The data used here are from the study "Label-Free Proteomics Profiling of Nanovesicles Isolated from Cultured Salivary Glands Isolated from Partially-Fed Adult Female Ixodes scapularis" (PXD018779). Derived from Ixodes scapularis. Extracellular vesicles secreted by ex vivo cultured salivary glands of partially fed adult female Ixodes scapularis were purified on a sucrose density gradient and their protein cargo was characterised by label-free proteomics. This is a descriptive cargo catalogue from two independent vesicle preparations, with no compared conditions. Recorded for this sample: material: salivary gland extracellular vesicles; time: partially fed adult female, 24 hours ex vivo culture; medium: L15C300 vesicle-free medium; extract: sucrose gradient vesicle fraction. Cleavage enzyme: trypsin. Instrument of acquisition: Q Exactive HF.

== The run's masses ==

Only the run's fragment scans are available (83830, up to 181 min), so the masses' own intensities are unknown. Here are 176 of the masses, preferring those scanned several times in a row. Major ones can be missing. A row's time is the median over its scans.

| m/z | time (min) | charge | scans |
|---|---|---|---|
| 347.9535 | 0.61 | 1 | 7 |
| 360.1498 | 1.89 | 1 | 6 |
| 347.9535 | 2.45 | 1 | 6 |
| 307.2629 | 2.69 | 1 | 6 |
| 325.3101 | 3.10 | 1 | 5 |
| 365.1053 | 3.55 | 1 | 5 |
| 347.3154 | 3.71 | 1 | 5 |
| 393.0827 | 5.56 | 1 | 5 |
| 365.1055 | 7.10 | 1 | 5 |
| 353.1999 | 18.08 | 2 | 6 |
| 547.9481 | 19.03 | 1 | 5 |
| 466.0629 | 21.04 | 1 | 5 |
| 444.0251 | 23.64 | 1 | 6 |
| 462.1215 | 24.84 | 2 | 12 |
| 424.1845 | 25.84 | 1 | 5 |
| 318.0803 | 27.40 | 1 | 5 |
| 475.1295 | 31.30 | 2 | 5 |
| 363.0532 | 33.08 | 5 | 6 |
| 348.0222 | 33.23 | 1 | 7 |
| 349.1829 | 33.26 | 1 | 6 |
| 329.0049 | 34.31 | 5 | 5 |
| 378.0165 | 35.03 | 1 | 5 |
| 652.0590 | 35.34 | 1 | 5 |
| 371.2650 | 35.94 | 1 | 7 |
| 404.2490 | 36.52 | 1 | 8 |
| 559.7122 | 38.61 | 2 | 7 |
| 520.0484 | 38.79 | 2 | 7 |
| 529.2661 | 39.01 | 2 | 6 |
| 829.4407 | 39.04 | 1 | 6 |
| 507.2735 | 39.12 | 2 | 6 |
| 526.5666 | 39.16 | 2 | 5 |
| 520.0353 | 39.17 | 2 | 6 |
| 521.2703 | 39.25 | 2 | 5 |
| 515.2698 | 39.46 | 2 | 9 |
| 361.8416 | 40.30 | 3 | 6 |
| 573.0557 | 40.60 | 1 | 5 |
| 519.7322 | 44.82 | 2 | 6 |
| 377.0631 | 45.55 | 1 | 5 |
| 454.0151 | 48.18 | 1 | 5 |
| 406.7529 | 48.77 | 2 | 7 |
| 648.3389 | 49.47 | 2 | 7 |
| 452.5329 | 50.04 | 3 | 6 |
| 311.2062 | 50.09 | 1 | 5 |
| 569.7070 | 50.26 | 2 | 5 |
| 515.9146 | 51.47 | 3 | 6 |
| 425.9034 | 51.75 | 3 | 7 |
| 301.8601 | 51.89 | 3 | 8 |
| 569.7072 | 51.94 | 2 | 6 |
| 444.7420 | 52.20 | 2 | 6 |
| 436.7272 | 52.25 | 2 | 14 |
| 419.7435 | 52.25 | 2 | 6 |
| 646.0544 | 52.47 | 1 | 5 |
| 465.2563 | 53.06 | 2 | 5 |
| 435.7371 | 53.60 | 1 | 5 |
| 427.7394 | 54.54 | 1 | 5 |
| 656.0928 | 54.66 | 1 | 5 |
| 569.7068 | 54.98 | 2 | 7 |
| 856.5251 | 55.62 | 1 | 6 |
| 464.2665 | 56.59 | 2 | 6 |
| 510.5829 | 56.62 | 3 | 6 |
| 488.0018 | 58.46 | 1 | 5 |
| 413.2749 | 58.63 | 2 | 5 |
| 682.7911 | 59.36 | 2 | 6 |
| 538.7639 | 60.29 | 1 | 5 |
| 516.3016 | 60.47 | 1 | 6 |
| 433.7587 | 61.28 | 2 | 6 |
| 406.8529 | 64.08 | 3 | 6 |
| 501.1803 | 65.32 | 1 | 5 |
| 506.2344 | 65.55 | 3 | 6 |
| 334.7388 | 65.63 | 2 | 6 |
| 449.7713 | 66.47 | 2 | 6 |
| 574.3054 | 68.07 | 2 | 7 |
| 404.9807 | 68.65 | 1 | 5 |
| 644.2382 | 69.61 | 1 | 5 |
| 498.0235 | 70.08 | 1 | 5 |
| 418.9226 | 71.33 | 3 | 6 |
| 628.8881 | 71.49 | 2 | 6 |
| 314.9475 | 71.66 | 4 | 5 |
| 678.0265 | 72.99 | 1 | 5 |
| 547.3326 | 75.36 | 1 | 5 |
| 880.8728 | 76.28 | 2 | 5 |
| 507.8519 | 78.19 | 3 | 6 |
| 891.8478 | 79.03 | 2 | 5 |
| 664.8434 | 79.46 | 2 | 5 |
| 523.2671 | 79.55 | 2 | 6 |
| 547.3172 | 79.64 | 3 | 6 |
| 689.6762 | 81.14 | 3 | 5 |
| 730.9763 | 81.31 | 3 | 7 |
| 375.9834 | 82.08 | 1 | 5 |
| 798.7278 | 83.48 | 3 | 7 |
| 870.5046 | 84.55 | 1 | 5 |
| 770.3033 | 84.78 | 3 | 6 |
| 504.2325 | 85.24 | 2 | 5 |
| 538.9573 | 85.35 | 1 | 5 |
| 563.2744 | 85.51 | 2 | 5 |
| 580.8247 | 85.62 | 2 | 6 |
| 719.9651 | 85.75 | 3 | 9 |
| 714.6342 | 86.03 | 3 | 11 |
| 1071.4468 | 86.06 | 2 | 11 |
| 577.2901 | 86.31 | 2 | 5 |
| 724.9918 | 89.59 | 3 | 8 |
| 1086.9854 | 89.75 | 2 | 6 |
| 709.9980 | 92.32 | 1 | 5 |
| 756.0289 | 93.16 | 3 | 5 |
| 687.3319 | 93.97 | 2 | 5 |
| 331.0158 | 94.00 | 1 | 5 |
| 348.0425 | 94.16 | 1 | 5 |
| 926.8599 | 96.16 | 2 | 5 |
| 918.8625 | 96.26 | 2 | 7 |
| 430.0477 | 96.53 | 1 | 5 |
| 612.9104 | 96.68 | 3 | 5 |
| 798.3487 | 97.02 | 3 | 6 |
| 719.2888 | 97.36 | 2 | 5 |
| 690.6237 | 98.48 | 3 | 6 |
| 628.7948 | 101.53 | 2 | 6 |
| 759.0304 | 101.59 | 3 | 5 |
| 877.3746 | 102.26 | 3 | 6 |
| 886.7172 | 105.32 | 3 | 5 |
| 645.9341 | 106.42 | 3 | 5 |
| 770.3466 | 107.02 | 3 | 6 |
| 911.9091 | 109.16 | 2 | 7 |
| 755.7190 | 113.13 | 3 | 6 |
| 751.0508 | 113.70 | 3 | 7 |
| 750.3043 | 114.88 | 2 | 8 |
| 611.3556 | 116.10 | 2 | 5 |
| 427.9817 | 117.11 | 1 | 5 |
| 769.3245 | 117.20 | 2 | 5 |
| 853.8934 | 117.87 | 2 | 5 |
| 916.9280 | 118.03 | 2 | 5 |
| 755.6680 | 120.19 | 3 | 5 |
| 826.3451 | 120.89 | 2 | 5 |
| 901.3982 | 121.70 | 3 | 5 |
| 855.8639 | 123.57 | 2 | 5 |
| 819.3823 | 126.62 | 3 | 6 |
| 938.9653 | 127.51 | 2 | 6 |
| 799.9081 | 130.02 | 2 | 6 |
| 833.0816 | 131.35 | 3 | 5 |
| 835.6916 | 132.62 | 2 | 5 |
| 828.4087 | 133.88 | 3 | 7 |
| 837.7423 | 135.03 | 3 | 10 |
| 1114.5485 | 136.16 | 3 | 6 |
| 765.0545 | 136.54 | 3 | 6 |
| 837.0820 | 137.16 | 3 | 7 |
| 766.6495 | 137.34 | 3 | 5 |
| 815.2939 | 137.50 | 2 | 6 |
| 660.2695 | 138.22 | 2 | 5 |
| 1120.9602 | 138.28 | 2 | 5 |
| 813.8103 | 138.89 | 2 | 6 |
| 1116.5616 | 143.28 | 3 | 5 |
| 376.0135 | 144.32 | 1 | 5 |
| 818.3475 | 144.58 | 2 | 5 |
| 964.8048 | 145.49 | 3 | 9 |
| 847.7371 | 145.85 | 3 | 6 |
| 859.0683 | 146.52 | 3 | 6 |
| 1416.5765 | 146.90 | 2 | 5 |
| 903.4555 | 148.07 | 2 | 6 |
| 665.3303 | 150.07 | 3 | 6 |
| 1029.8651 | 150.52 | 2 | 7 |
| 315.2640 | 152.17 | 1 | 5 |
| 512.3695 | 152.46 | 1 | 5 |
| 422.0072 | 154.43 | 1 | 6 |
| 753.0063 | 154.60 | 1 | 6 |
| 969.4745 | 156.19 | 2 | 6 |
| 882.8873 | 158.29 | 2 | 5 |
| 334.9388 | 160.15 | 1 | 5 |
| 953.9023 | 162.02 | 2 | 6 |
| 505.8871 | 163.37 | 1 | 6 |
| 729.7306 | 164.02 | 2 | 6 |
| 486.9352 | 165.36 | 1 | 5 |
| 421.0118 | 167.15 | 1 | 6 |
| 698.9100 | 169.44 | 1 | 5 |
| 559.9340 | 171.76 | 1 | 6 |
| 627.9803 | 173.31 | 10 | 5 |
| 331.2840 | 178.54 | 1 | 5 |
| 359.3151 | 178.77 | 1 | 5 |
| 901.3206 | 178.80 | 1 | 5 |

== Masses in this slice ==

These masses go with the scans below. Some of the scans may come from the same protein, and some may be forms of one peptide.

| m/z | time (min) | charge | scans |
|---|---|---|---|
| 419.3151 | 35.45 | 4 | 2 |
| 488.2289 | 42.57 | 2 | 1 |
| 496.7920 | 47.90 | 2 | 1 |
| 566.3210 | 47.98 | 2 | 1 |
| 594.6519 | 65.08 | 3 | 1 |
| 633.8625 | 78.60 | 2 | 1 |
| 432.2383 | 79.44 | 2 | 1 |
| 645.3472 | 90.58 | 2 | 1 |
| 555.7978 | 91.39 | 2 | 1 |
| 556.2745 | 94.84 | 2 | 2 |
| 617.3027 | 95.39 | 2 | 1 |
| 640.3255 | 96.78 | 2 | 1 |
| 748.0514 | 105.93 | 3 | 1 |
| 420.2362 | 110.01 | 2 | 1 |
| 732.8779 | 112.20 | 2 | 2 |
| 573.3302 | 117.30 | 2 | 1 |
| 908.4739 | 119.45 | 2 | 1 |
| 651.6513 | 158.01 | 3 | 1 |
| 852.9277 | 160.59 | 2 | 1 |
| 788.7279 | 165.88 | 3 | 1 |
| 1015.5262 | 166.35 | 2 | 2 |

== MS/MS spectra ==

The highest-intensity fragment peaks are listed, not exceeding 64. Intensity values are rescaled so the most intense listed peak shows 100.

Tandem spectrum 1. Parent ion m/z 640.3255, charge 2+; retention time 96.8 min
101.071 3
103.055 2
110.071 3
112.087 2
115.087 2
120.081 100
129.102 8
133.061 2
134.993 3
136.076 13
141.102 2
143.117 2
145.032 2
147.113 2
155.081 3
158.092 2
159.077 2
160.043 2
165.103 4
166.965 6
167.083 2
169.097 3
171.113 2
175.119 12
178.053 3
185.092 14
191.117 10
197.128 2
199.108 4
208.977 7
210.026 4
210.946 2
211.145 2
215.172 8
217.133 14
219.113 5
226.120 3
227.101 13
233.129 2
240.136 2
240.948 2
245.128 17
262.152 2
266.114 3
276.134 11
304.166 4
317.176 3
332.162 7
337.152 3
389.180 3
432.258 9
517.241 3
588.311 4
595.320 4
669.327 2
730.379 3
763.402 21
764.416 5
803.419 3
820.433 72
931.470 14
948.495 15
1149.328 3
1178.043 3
Top candidate: (ac)-AAFQGPAYGLSR, high, 99%
Peaks accounted for: 101.071 (immonium Q); 112.087 (immonium R-NH3); 120.081 (immonium F); 136.076 (immonium Y); 141.102 (int. PA-CO); 143.117 (int. GL-CO); 155.081 (int. GP); 158.092 (y1-NH3); 167.083 (b2-H2O); 169.097 (int. PA); 171.113 (int. GL); 175.119 (y1); 185.092 (b2); 191.117 (int. AF-CO); 219.113 (int. AF); 226.120 (int. GPA); 245.128 (y2-NH3); 262.152 (y2); 276.134 (int. FQ); 304.166 (a3); 332.162 (b3); 389.180 (int. GPAY); 432.258 (y4); 517.241 (b5); 595.320 (y5); 820.433 (y8); 931.470 (y9-NH3); 948.495 (y9)

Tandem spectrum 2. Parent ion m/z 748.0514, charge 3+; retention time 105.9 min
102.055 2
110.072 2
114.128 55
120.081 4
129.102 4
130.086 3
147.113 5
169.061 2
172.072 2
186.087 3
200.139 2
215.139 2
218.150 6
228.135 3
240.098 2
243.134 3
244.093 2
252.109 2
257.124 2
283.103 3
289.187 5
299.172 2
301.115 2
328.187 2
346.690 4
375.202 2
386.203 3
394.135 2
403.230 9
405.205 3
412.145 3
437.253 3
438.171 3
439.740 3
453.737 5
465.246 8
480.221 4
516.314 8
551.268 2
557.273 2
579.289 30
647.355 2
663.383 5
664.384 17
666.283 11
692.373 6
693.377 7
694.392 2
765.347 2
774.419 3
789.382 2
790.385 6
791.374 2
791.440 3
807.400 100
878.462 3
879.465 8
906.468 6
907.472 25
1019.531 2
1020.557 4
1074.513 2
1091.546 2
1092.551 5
Top candidate: unassigned

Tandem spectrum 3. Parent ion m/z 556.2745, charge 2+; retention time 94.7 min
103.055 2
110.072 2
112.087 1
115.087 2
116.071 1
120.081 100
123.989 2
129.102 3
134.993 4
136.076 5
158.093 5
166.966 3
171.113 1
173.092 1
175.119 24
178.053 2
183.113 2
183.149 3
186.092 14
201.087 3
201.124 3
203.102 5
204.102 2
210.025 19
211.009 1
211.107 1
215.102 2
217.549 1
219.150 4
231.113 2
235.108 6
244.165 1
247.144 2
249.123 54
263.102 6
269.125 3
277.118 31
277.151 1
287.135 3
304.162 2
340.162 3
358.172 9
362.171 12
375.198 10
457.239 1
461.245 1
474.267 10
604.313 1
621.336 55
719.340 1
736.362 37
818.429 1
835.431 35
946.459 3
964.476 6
Top candidate: FEVDFVAER, high, 99%
Peaks accounted for: 112.087 (immonium R-NH3); 120.081 (immonium F); 158.093 (y1-NH3); 171.113 (int. VA); 173.092 (int. AE-CO); 175.119 (y1); 201.087 (int. AE); 215.102 (int. VD); 219.150 (int. FV-CO); 235.108 (int. DF-CO); 247.144 (int. FV); 249.123 (a2); 263.102 (int. DF); 277.118 (b2); 287.135 (y2-NH3); 304.162 (y2); 362.171 (int. VDF); 375.198 (y3); 457.239 (y4-NH3); 474.267 (y4); 604.313 (y5-NH3); 621.336 (y5); 719.340 (b6-H2O); 736.362 (y6); 835.431 (y7); 946.459 (y8-H2O); 964.476 (y8)

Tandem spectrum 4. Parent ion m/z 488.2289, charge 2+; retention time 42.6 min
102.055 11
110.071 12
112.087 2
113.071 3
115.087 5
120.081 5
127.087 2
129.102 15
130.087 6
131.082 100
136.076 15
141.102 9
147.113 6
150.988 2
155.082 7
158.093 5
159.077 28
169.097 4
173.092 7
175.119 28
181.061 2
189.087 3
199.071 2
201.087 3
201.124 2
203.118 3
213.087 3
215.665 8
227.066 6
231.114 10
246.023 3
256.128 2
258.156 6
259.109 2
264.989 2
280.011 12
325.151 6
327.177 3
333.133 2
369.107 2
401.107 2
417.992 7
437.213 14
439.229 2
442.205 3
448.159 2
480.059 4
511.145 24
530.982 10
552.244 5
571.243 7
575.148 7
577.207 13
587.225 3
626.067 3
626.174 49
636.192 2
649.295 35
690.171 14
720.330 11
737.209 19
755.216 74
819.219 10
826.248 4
Top candidate: TGPAPDFDR, high, 99%
Peaks accounted for: 112.087 (immonium R-NH3); 120.081 (immonium F); 131.082 (a2); 158.093 (y1-NH3); 159.077 (b2); 175.119 (y1); 256.128 (b3); 325.151 (y5++); 437.213 (y3); 552.244 (y4); 649.295 (y5); 720.330 (y6)

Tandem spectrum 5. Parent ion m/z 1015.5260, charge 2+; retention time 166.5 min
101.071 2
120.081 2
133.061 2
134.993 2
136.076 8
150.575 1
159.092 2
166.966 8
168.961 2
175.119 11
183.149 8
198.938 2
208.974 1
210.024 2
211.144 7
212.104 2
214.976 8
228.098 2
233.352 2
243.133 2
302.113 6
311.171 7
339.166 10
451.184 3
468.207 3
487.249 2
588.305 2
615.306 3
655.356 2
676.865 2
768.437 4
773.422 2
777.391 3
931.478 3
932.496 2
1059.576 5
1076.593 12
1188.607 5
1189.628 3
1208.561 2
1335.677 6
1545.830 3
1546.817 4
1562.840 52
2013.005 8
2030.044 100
Top candidate: not identified

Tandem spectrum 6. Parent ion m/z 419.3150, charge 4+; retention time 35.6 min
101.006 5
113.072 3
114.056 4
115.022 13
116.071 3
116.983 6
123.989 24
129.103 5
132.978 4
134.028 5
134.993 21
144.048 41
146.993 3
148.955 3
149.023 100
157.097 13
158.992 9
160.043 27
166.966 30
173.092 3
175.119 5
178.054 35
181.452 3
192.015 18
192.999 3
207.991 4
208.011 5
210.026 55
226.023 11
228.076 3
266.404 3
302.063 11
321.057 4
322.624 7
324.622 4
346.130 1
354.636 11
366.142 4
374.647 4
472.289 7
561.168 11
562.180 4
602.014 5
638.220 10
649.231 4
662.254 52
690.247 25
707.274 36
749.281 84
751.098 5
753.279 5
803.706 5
Top candidate: no peptide assigned

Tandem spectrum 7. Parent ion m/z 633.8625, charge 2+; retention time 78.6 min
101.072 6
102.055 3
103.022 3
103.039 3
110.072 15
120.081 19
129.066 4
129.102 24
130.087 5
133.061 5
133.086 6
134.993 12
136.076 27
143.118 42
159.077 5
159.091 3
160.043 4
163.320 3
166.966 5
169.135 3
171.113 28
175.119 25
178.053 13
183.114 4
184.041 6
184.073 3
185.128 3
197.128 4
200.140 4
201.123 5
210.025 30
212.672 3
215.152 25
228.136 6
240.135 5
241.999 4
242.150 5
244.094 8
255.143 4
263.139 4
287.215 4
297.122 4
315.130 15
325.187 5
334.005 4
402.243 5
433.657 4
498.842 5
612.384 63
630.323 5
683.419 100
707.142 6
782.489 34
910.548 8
Top candidate: AVADQVAPLNIR, high, 99%
Peaks accounted for: 101.072 (immonium Q); 143.118 (a2); 171.113 (b2); 175.119 (y1); 200.140 (int. QV-CO); 228.136 (int. QV); 242.150 (b3); 244.094 (int. DQ); 315.130 (int. ADQ); 325.187 (int. PLN); 402.243 (y3); 612.384 (y5); 683.419 (y6); 782.489 (y7); 910.548 (y8)

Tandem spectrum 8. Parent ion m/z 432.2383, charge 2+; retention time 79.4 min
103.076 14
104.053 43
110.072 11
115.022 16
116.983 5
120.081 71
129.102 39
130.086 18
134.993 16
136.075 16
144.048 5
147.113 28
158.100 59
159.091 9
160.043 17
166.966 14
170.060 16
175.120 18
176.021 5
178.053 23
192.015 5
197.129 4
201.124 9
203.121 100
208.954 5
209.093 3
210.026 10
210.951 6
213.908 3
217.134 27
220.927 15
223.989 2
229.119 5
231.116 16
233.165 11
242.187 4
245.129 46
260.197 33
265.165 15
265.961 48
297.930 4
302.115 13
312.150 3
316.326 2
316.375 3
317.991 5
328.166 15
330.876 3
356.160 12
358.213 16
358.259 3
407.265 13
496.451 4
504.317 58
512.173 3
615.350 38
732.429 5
Top candidate: MVEPFLK, high, 99%
Peaks accounted for: 104.053 (immonium M); 120.081 (immonium F); 129.102 (y1-H2O); 130.086 (y1-NH3); 147.113 (y1); 201.124 (int. VE-CO); 203.121 (a2); 217.134 (int. PF-CO); 229.119 (int. VE); 231.116 (b2); 242.187 (y2-H2O); 245.129 (int. PF); 260.197 (y2); 358.213 (int. PFL); 407.265 (y3); 504.317 (y4); 615.350 (y5-H2O); 732.429 (y6)

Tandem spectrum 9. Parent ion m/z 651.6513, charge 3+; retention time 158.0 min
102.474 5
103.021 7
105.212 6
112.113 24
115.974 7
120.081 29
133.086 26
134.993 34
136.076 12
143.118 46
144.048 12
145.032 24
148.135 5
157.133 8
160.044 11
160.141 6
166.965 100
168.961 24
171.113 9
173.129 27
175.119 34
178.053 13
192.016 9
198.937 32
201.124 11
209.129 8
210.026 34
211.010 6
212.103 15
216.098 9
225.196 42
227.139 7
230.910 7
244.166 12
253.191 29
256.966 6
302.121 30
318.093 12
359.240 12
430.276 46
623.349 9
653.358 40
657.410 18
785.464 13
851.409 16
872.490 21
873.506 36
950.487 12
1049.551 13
Top candidate: GLSDDMFSEVSQNLAALR, fairly high, 90%
Peaks accounted for: 120.081 (immonium F); 143.118 (a2); 171.113 (b2); 175.119 (y1); 318.093 (int. SDD); 359.240 (y3); 430.276 (y4); 657.410 (y6); 785.464 (y7); 872.490 (y8)

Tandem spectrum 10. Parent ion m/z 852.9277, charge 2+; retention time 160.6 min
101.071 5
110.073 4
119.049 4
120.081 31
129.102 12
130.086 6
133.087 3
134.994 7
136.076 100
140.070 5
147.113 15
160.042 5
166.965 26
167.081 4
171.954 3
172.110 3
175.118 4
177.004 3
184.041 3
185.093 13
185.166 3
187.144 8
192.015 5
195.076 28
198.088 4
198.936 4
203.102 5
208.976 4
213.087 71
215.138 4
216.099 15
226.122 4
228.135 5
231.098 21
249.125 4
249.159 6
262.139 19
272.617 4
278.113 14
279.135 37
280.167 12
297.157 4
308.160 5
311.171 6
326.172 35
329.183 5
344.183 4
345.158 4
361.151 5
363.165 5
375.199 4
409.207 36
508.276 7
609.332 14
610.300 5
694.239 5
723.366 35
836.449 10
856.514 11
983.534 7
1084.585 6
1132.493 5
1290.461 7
Top candidate: ETLYNTFINTVFDK, high, 99%
Peaks accounted for: 120.081 (immonium F); 129.102 (y1-H2O); 130.086 (y1-NH3); 136.076 (immonium Y); 147.113 (y1); 187.144 (int. TL-CO); 198.088 (int. NT-H2O); 203.102 (a2); 213.087 (b2-H2O); 215.138 (int. TL); 216.099 (int. NT); 228.135 (int. IN); 231.098 (b2); 249.125 (int. TF); 262.139 (y2); 278.113 (int. YN); 311.171 (int. INT-H2O); 326.172 (b3-H2O); 329.183 (int. INT); 344.183 (b3); 345.158 (int. NTF-H2O); 363.165 (int. NTF); 409.207 (y3); 508.276 (y4); 609.332 (y5); 723.366 (y6); 836.449 (y7); 983.534 (y8); 1084.585 (y9)

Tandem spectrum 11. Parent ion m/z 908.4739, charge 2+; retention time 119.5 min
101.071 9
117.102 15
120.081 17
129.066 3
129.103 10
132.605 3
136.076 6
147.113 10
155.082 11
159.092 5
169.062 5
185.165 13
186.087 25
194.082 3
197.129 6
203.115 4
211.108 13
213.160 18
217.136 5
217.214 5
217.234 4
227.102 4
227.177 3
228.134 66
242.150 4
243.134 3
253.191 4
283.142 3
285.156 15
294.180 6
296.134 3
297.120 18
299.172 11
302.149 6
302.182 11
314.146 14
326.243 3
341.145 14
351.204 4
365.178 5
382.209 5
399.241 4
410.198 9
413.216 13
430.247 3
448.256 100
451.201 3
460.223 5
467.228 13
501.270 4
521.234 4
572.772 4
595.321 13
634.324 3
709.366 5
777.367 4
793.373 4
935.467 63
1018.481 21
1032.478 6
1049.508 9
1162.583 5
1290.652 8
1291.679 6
Top candidate: VQGQIGALNPENFPGFK, high, 99%
Peaks accounted for: 101.071 (immonium Q); 120.081 (immonium F); 129.066 (int. GA); 129.103 (y1-H2O); 147.113 (y1); 155.082 (int. PG); 186.087 (int. QG); 211.108 (b2-NH3); 227.102 (int. PE); 228.134 (b2); 242.150 (int. QI); 285.156 (b3); 294.180 (y2); 299.172 (int. GQI); 302.149 (int. FPG); 314.146 (int. QGQ); 341.145 (int. NPE); 351.204 (y3); 413.216 (b4); 430.247 (y4-H2O); 448.256 (y4); 595.321 (y5); 709.366 (y6); 935.467 (y8); 1032.478 (y9-NH3); 1049.508 (y9); 1162.583 (y10); 1290.652 (y12)

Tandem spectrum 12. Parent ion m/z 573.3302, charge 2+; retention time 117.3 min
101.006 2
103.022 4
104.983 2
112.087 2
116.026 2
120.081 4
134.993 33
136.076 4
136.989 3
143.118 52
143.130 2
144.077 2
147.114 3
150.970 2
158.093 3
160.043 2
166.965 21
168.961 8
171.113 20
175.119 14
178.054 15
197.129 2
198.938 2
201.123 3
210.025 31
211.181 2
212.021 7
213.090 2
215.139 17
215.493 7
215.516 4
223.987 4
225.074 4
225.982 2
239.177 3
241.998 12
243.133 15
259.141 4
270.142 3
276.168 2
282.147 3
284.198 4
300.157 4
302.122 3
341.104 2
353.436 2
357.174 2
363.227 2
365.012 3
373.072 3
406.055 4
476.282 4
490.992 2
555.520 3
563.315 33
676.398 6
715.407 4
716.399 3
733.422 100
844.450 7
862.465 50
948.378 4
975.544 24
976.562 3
Top candidate: GILEGLSSLTR, high, 99%
Peaks accounted for: 112.087 (immonium R-NH3); 143.118 (a2); 158.093 (y1-NH3); 171.113 (b2); 175.119 (y1); 197.129 (int. LT-H2O); 201.123 (int. LS); 215.139 (int. LT); 243.133 (int. LE); 259.141 (y2-NH3); 276.168 (y2); 282.147 (int. LEG-H2O); 284.198 (b3); 300.157 (int. LEG); 476.282 (y4); 563.315 (y5); 676.398 (y6); 715.407 (y7-H2O); 716.399 (y7-NH3); 733.422 (y7); 844.450 (y8-H2O); 862.465 (y8); 975.544 (y9)

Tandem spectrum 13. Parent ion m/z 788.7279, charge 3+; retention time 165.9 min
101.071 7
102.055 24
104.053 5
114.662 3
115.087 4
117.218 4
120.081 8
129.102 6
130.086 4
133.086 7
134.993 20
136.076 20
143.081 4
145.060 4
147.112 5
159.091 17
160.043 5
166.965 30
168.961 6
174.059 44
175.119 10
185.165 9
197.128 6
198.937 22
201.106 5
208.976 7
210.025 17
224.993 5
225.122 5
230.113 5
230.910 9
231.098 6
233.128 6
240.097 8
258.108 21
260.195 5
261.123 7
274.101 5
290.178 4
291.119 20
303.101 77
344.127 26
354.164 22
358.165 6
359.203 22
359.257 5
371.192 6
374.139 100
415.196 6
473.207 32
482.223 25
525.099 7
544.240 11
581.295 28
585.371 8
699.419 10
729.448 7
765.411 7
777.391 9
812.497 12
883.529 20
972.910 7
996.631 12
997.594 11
Top candidate: unknown

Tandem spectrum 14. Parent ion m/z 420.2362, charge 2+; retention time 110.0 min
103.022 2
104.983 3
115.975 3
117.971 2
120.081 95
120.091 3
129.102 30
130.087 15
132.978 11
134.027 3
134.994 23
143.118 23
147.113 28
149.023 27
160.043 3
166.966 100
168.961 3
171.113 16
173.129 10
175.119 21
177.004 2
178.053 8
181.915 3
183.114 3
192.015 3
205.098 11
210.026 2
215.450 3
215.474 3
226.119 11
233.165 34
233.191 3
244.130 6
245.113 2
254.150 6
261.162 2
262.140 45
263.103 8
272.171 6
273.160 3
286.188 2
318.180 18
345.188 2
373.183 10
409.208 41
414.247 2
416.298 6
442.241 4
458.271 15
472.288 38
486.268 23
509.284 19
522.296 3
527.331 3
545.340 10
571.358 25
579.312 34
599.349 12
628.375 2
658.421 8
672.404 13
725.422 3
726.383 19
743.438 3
Top candidate: IFGLFDK, high, 99%
Peaks accounted for: 120.081 (immonium F); 129.102 (y1-H2O); 130.087 (y1-NH3); 147.113 (y1); 233.165 (a2); 244.130 (y2-H2O); 245.113 (y2-NH3); 261.162 (b2); 262.140 (y2); 318.180 (b3); 409.208 (y3); 522.296 (y4); 579.312 (y5); 726.383 (y6)

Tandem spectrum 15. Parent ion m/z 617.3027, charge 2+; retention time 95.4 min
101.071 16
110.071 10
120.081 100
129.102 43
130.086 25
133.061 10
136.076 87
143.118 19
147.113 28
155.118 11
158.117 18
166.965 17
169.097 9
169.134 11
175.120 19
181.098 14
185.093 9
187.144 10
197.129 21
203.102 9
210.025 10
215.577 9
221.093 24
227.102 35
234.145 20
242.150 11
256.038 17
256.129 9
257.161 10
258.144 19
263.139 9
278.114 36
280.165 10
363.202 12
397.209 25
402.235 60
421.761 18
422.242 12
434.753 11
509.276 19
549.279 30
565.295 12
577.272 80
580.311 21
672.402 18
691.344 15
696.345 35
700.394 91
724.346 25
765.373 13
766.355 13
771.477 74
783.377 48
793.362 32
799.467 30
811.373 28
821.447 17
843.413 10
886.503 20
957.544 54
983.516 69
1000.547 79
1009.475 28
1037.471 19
Top candidate: YGGIFMYPASK, high, 99%
Peaks accounted for: 120.081 (immonium F); 129.102 (y1-H2O); 130.086 (y1-NH3); 136.076 (immonium Y); 147.113 (y1); 221.093 (b2); 234.145 (y2); 256.129 (int. PAS); 278.114 (b3); 402.235 (y4); 565.295 (y5); 696.345 (y6); 843.413 (y7)

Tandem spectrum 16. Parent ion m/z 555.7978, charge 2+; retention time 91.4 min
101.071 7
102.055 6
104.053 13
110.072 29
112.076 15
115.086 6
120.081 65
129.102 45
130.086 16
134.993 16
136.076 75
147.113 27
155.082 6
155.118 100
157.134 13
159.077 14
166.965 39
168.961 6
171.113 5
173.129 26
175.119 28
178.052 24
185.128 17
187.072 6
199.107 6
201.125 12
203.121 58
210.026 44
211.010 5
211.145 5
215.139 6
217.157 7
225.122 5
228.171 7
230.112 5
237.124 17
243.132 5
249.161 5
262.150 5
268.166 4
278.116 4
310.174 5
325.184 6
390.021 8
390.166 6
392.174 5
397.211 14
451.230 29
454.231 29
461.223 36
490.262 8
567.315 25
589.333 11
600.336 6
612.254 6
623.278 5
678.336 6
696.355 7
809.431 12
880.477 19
Top candidate: VMALELGSYK, high, 99%
Peaks accounted for: 102.055 (immonium E); 104.053 (immonium M); 129.102 (y1-H2O); 130.086 (y1-NH3); 136.076 (immonium Y); 147.113 (y1); 203.121 (a2); 310.174 (y2); 397.211 (y3); 454.231 (y4); 567.315 (y5); 678.336 (y6-H2O); 696.355 (y6); 809.431 (y7); 880.477 (y8)

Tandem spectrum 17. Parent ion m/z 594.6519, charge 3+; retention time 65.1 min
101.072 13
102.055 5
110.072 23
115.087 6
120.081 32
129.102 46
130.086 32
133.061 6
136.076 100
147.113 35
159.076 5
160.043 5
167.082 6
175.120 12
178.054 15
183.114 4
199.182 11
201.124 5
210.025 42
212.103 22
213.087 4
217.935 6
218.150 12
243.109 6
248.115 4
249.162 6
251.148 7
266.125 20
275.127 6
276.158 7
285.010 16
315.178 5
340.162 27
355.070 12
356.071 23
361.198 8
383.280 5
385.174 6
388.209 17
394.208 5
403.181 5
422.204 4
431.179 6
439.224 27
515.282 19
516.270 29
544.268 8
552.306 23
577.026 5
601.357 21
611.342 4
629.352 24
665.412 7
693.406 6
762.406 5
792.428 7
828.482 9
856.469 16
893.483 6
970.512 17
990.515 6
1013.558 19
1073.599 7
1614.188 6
Top candidate: IHHQLYPNQVLYEK, high, 99%
Peaks accounted for: 101.072 (immonium Q); 102.055 (immonium E); 110.072 (immonium H); 129.102 (y1-H2O); 130.086 (y1-NH3); 136.076 (immonium Y); 147.113 (y1); 251.148 (b2); 276.158 (y2); 315.178 (b5++); 340.162 (int. PNQ); 388.209 (b3); 439.224 (y3); 516.270 (b4); 552.306 (y4); 601.357 (a5); 611.342 (b5-H2O); 629.352 (b5); 762.406 (y6-NH3); 792.428 (b6); 893.483 (y7); 990.515 (y8)
Apparently also in the isolation window: IIRYFYNAK [z=2] - 218.150 (y2); 383.280 (b3); 693.406 (b5); 856.469 (b6); 970.512 (b7)

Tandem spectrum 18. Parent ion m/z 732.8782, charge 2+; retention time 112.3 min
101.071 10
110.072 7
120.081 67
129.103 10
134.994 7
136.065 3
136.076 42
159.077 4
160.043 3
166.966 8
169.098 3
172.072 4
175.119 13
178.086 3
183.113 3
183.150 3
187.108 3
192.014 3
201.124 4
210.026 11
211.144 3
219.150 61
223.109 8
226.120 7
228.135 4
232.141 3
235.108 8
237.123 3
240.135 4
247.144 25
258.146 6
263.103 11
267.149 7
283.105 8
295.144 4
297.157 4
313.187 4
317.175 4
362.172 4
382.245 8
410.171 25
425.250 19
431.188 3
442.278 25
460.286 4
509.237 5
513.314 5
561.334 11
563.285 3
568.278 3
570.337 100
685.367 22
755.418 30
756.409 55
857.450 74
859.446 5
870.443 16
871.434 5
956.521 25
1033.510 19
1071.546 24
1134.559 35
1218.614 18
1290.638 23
Top candidate: VFFDVTADGAPLGR, high, 99%
Peaks accounted for: 120.081 (immonium F); 169.098 (int. AP); 175.119 (y1); 183.113 (int. VT-H2O); 183.150 (int. PL-CO); 201.124 (int. VT); 211.144 (int. PL); 219.150 (a2); 226.120 (int. GAP); 232.141 (y2); 235.108 (int. FD-CO); 247.144 (b2); 263.103 (int. FD); 267.149 (int. FF-CO); 295.144 (int. FF); 362.172 (int. FDV); 410.171 (int. FFD); 425.250 (y4-NH3); 442.278 (y4); 509.237 (b4); 513.314 (y5); 570.337 (y6); 685.367 (y7); 756.409 (y8); 857.450 (y9); 956.521 (y10); 1071.546 (y11); 1218.614 (y12); 1290.638 (b13)
Apparently also in the isolation window: YSQGNVSAVGVTYDGHTALTR [z=3] - 460.286 (y4); 561.334 (y5); 755.418 (y7); 870.443 (y8); 1033.510 (y9); 1134.559 (y10)

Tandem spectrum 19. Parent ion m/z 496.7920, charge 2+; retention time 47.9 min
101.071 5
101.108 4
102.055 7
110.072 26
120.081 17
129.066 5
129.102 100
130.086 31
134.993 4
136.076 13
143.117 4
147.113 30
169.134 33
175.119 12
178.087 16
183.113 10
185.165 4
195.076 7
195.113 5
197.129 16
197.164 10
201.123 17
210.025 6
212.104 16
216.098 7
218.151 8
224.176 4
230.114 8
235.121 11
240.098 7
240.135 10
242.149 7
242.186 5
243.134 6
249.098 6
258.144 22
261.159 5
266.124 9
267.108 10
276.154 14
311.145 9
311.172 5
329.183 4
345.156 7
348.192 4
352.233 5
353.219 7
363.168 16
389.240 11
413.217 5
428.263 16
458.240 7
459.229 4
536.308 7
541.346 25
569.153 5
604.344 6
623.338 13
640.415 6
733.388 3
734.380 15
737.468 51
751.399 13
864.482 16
Top candidate: KLQSFLEK, high, 99%
Peaks accounted for: 101.071 (immonium Q); 101.108 (a1); 102.055 (immonium E); 120.081 (immonium F); 129.102 (y1-H2O); 130.086 (y1-NH3); 147.113 (y1); 224.176 (b2-H2O); 242.186 (b2); 258.144 (y2-H2O); 276.154 (y2); 311.172 (int. LQS-H2O); 329.183 (int. LQS); 345.156 (int. QSF-H2O); 348.192 (int. SFL); 352.233 (b3-H2O); 353.219 (b3-NH3); 363.168 (int. QSF); 389.240 (y3); 536.308 (y4); 604.344 (b5); 623.338 (y5); 733.388 (y6-H2O); 751.399 (y6); 864.482 (y7)

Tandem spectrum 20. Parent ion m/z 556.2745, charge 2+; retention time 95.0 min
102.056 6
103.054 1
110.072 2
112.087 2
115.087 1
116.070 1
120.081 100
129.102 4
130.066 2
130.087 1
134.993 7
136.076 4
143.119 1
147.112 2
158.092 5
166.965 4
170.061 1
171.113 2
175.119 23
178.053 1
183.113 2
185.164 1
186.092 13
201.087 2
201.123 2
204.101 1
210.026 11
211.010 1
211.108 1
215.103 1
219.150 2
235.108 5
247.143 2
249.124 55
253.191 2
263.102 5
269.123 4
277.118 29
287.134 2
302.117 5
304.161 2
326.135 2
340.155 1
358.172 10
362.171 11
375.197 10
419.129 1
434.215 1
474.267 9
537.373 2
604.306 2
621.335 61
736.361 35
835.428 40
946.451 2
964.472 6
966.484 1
The same precursor as scan 3 and at about the same time. Shared peaks include that scan's y1, y2, y3, y4, y5, y6, y7 and y8.
Top candidate: FEVDFVAER, high, 99%
Peaks accounted for: 102.056 (immonium E); 112.087 (immonium R-NH3); 120.081 (immonium F); 143.119 (int. VA-CO); 158.092 (y1-NH3); 171.113 (int. VA); 175.119 (y1); 201.087 (int. AE); 215.103 (int. VD); 219.150 (int. FV-CO); 235.108 (int. DF-CO); 247.143 (int. FV); 249.124 (a2); 263.102 (int. DF); 277.118 (b2); 287.134 (y2-NH3); 304.161 (y2); 362.171 (int. VDF); 375.197 (y3); 474.267 (y4); 604.306 (y5-NH3); 621.335 (y5); 736.361 (y6); 835.428 (y7); 964.472 (y8)

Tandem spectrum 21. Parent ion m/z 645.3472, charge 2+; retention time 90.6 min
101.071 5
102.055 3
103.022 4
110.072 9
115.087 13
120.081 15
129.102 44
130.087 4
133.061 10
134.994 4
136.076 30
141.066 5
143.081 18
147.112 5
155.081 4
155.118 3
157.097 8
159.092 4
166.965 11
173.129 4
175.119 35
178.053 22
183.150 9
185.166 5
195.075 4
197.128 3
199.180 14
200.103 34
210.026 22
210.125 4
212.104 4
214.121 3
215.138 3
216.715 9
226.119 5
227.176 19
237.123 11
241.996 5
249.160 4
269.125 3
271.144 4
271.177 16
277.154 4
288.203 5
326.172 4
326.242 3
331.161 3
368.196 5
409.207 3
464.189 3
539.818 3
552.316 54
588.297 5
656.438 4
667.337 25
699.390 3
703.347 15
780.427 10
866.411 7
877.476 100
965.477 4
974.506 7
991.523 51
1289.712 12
Top candidate: AAGVNPIDTYIR, high, 99%
Peaks accounted for: 115.087 (a2); 129.102 (int. GV-CO); 136.076 (immonium Y); 143.081 (b2); 157.097 (int. GV); 175.119 (y1); 200.103 (b3); 212.104 (int. NP); 249.160 (int. YI-CO); 271.177 (y2-NH3); 277.154 (int. YI); 288.203 (y2); 326.172 (int. PID); 368.196 (int. GVNP); 552.316 (y4); 667.337 (y5); 780.427 (y6); 877.476 (y7); 974.506 (y8-NH3); 991.523 (y8)

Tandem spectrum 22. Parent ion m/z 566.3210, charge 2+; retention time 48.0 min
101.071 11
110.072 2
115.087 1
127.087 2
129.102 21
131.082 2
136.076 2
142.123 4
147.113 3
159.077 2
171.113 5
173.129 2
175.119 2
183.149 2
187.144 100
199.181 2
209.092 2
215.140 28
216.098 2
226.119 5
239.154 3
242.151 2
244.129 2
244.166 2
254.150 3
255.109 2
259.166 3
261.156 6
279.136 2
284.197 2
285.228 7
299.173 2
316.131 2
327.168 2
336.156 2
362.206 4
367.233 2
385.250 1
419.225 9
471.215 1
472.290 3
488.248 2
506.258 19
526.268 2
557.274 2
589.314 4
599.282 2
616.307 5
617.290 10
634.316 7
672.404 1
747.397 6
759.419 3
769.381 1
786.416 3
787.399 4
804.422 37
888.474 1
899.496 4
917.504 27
Top candidate: TIIGLQSGTNK, high, 99%
Peaks accounted for: 101.071 (immonium Q); 129.102 (y1-H2O); 131.082 (int. GT-CO); 147.113 (y1); 159.077 (int. GT); 171.113 (int. IG); 187.144 (a2); 215.140 (b2); 216.098 (int. QS); 242.151 (int. LQ); 244.129 (y2-NH3); 261.156 (y2); 284.197 (int. IIG); 299.173 (int. GLQ); 362.206 (y3); 367.233 (b4-H2O); 385.250 (b4); 419.225 (y4); 488.248 (y5-H2O); 506.258 (y5); 616.307 (y6-H2O); 617.290 (y6-NH3); 634.316 (y6); 747.397 (y7); 786.416 (y8-H2O); 787.399 (y8-NH3); 804.422 (y8); 899.496 (y9-H2O); 917.504 (y9)

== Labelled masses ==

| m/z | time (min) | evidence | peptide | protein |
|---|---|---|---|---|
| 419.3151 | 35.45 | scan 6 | unassigned | - |
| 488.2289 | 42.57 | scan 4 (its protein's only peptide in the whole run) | TGPAPDFDR | glutathione transferase (B7PNJ9) (rests on one peptide) |
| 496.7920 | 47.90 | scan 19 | KLQSFLEK | DNA double-strand break repair rad50 ATPase, putative (B7PV52) |
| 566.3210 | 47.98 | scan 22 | TIIGLQSGTNK | Transgelin (A0A4D5RP58) |
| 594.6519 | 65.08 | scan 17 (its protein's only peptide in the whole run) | IHHQLYPNQVLYEK | Putative gamma-glutamyltransferase (A0A4D5RP81) (rests on one peptide) |
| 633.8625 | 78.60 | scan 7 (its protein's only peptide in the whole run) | AVADQVAPLNIR | Putative dehydrogenase (A0A4D5RZV2) (rests on one peptide) |
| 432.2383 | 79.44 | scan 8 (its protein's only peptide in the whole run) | MVEPFLK | Putative thioredoxin (A0A4D5S2J5) (rests on one peptide) |
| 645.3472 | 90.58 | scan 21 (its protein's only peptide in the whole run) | AAGVNPIDTYIR | Putative quinone oxidoreductase (A0A4D5RPH4) (rests on one peptide) |
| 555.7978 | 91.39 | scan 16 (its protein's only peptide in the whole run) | VMALELGSYK | Reductase, putative (B7Q1L6) (rests on one peptide) |
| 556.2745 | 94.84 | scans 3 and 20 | FEVDFVAER | ML domain-containing protein, putative (B7PL51) |
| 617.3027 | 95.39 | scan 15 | YGGIFMYPASK | Fructose-1,6-bisphosphatase isozyme 2 (A0A4D5RLE2) |
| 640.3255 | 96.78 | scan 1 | (ac)-AAFQGPAYGLSR | Transgelin (A0A4D5RP58) |
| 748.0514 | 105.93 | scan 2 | unassigned | - |
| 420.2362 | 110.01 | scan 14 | IFGLFDK | Putative ml domain protein (A0A4D5S511) |
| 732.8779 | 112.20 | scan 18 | VFFDVTADGAPLGR | Peptidyl-prolyl cis-trans isomerase (B7Q0J9) |
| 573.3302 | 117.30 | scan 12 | GILEGLSSLTR | Putative conserved secreted protein (A0A4D5RB95) |
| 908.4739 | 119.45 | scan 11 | VQGQIGALNPENFPGFK | ML domain-containing protein, putative (B7PL51) |
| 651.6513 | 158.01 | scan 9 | GLSDDMFSEVSQNLAALR | DNA double-strand break repair rad50 ATPase, putative (B7PV52) |
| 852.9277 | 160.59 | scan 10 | ETLYNTFINTVFDK | Putative conserved secreted protein (A0A4D5RB95) |
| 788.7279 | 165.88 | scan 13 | unassigned | - |
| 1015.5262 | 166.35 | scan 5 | unassigned | - |

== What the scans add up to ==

- Scans 1 and 22: 2 peptides of Transgelin (A0A4D5RP58). These scans cover residues 2-13 and 171-181 of its 202 residues.
- Scans 3, 11 and 20: 2 peptides of ML domain-containing protein, putative (8054086, B7PL51). These scans cover residues 90-98 and 107-123 of its 183 residues.
- Scans 9 and 19: 2 peptides of DNA double-strand break repair rad50 ATPase, putative (IscW_ISCW006918, B7PV52). These scans cover residues 449-466 and 468-475 of its 528 residues.
- Scans 10 and 12: 2 peptides of Putative conserved secreted protein (A0A4D5RB95). These scans cover residues 33-46 and 86-96 of its 227 residues.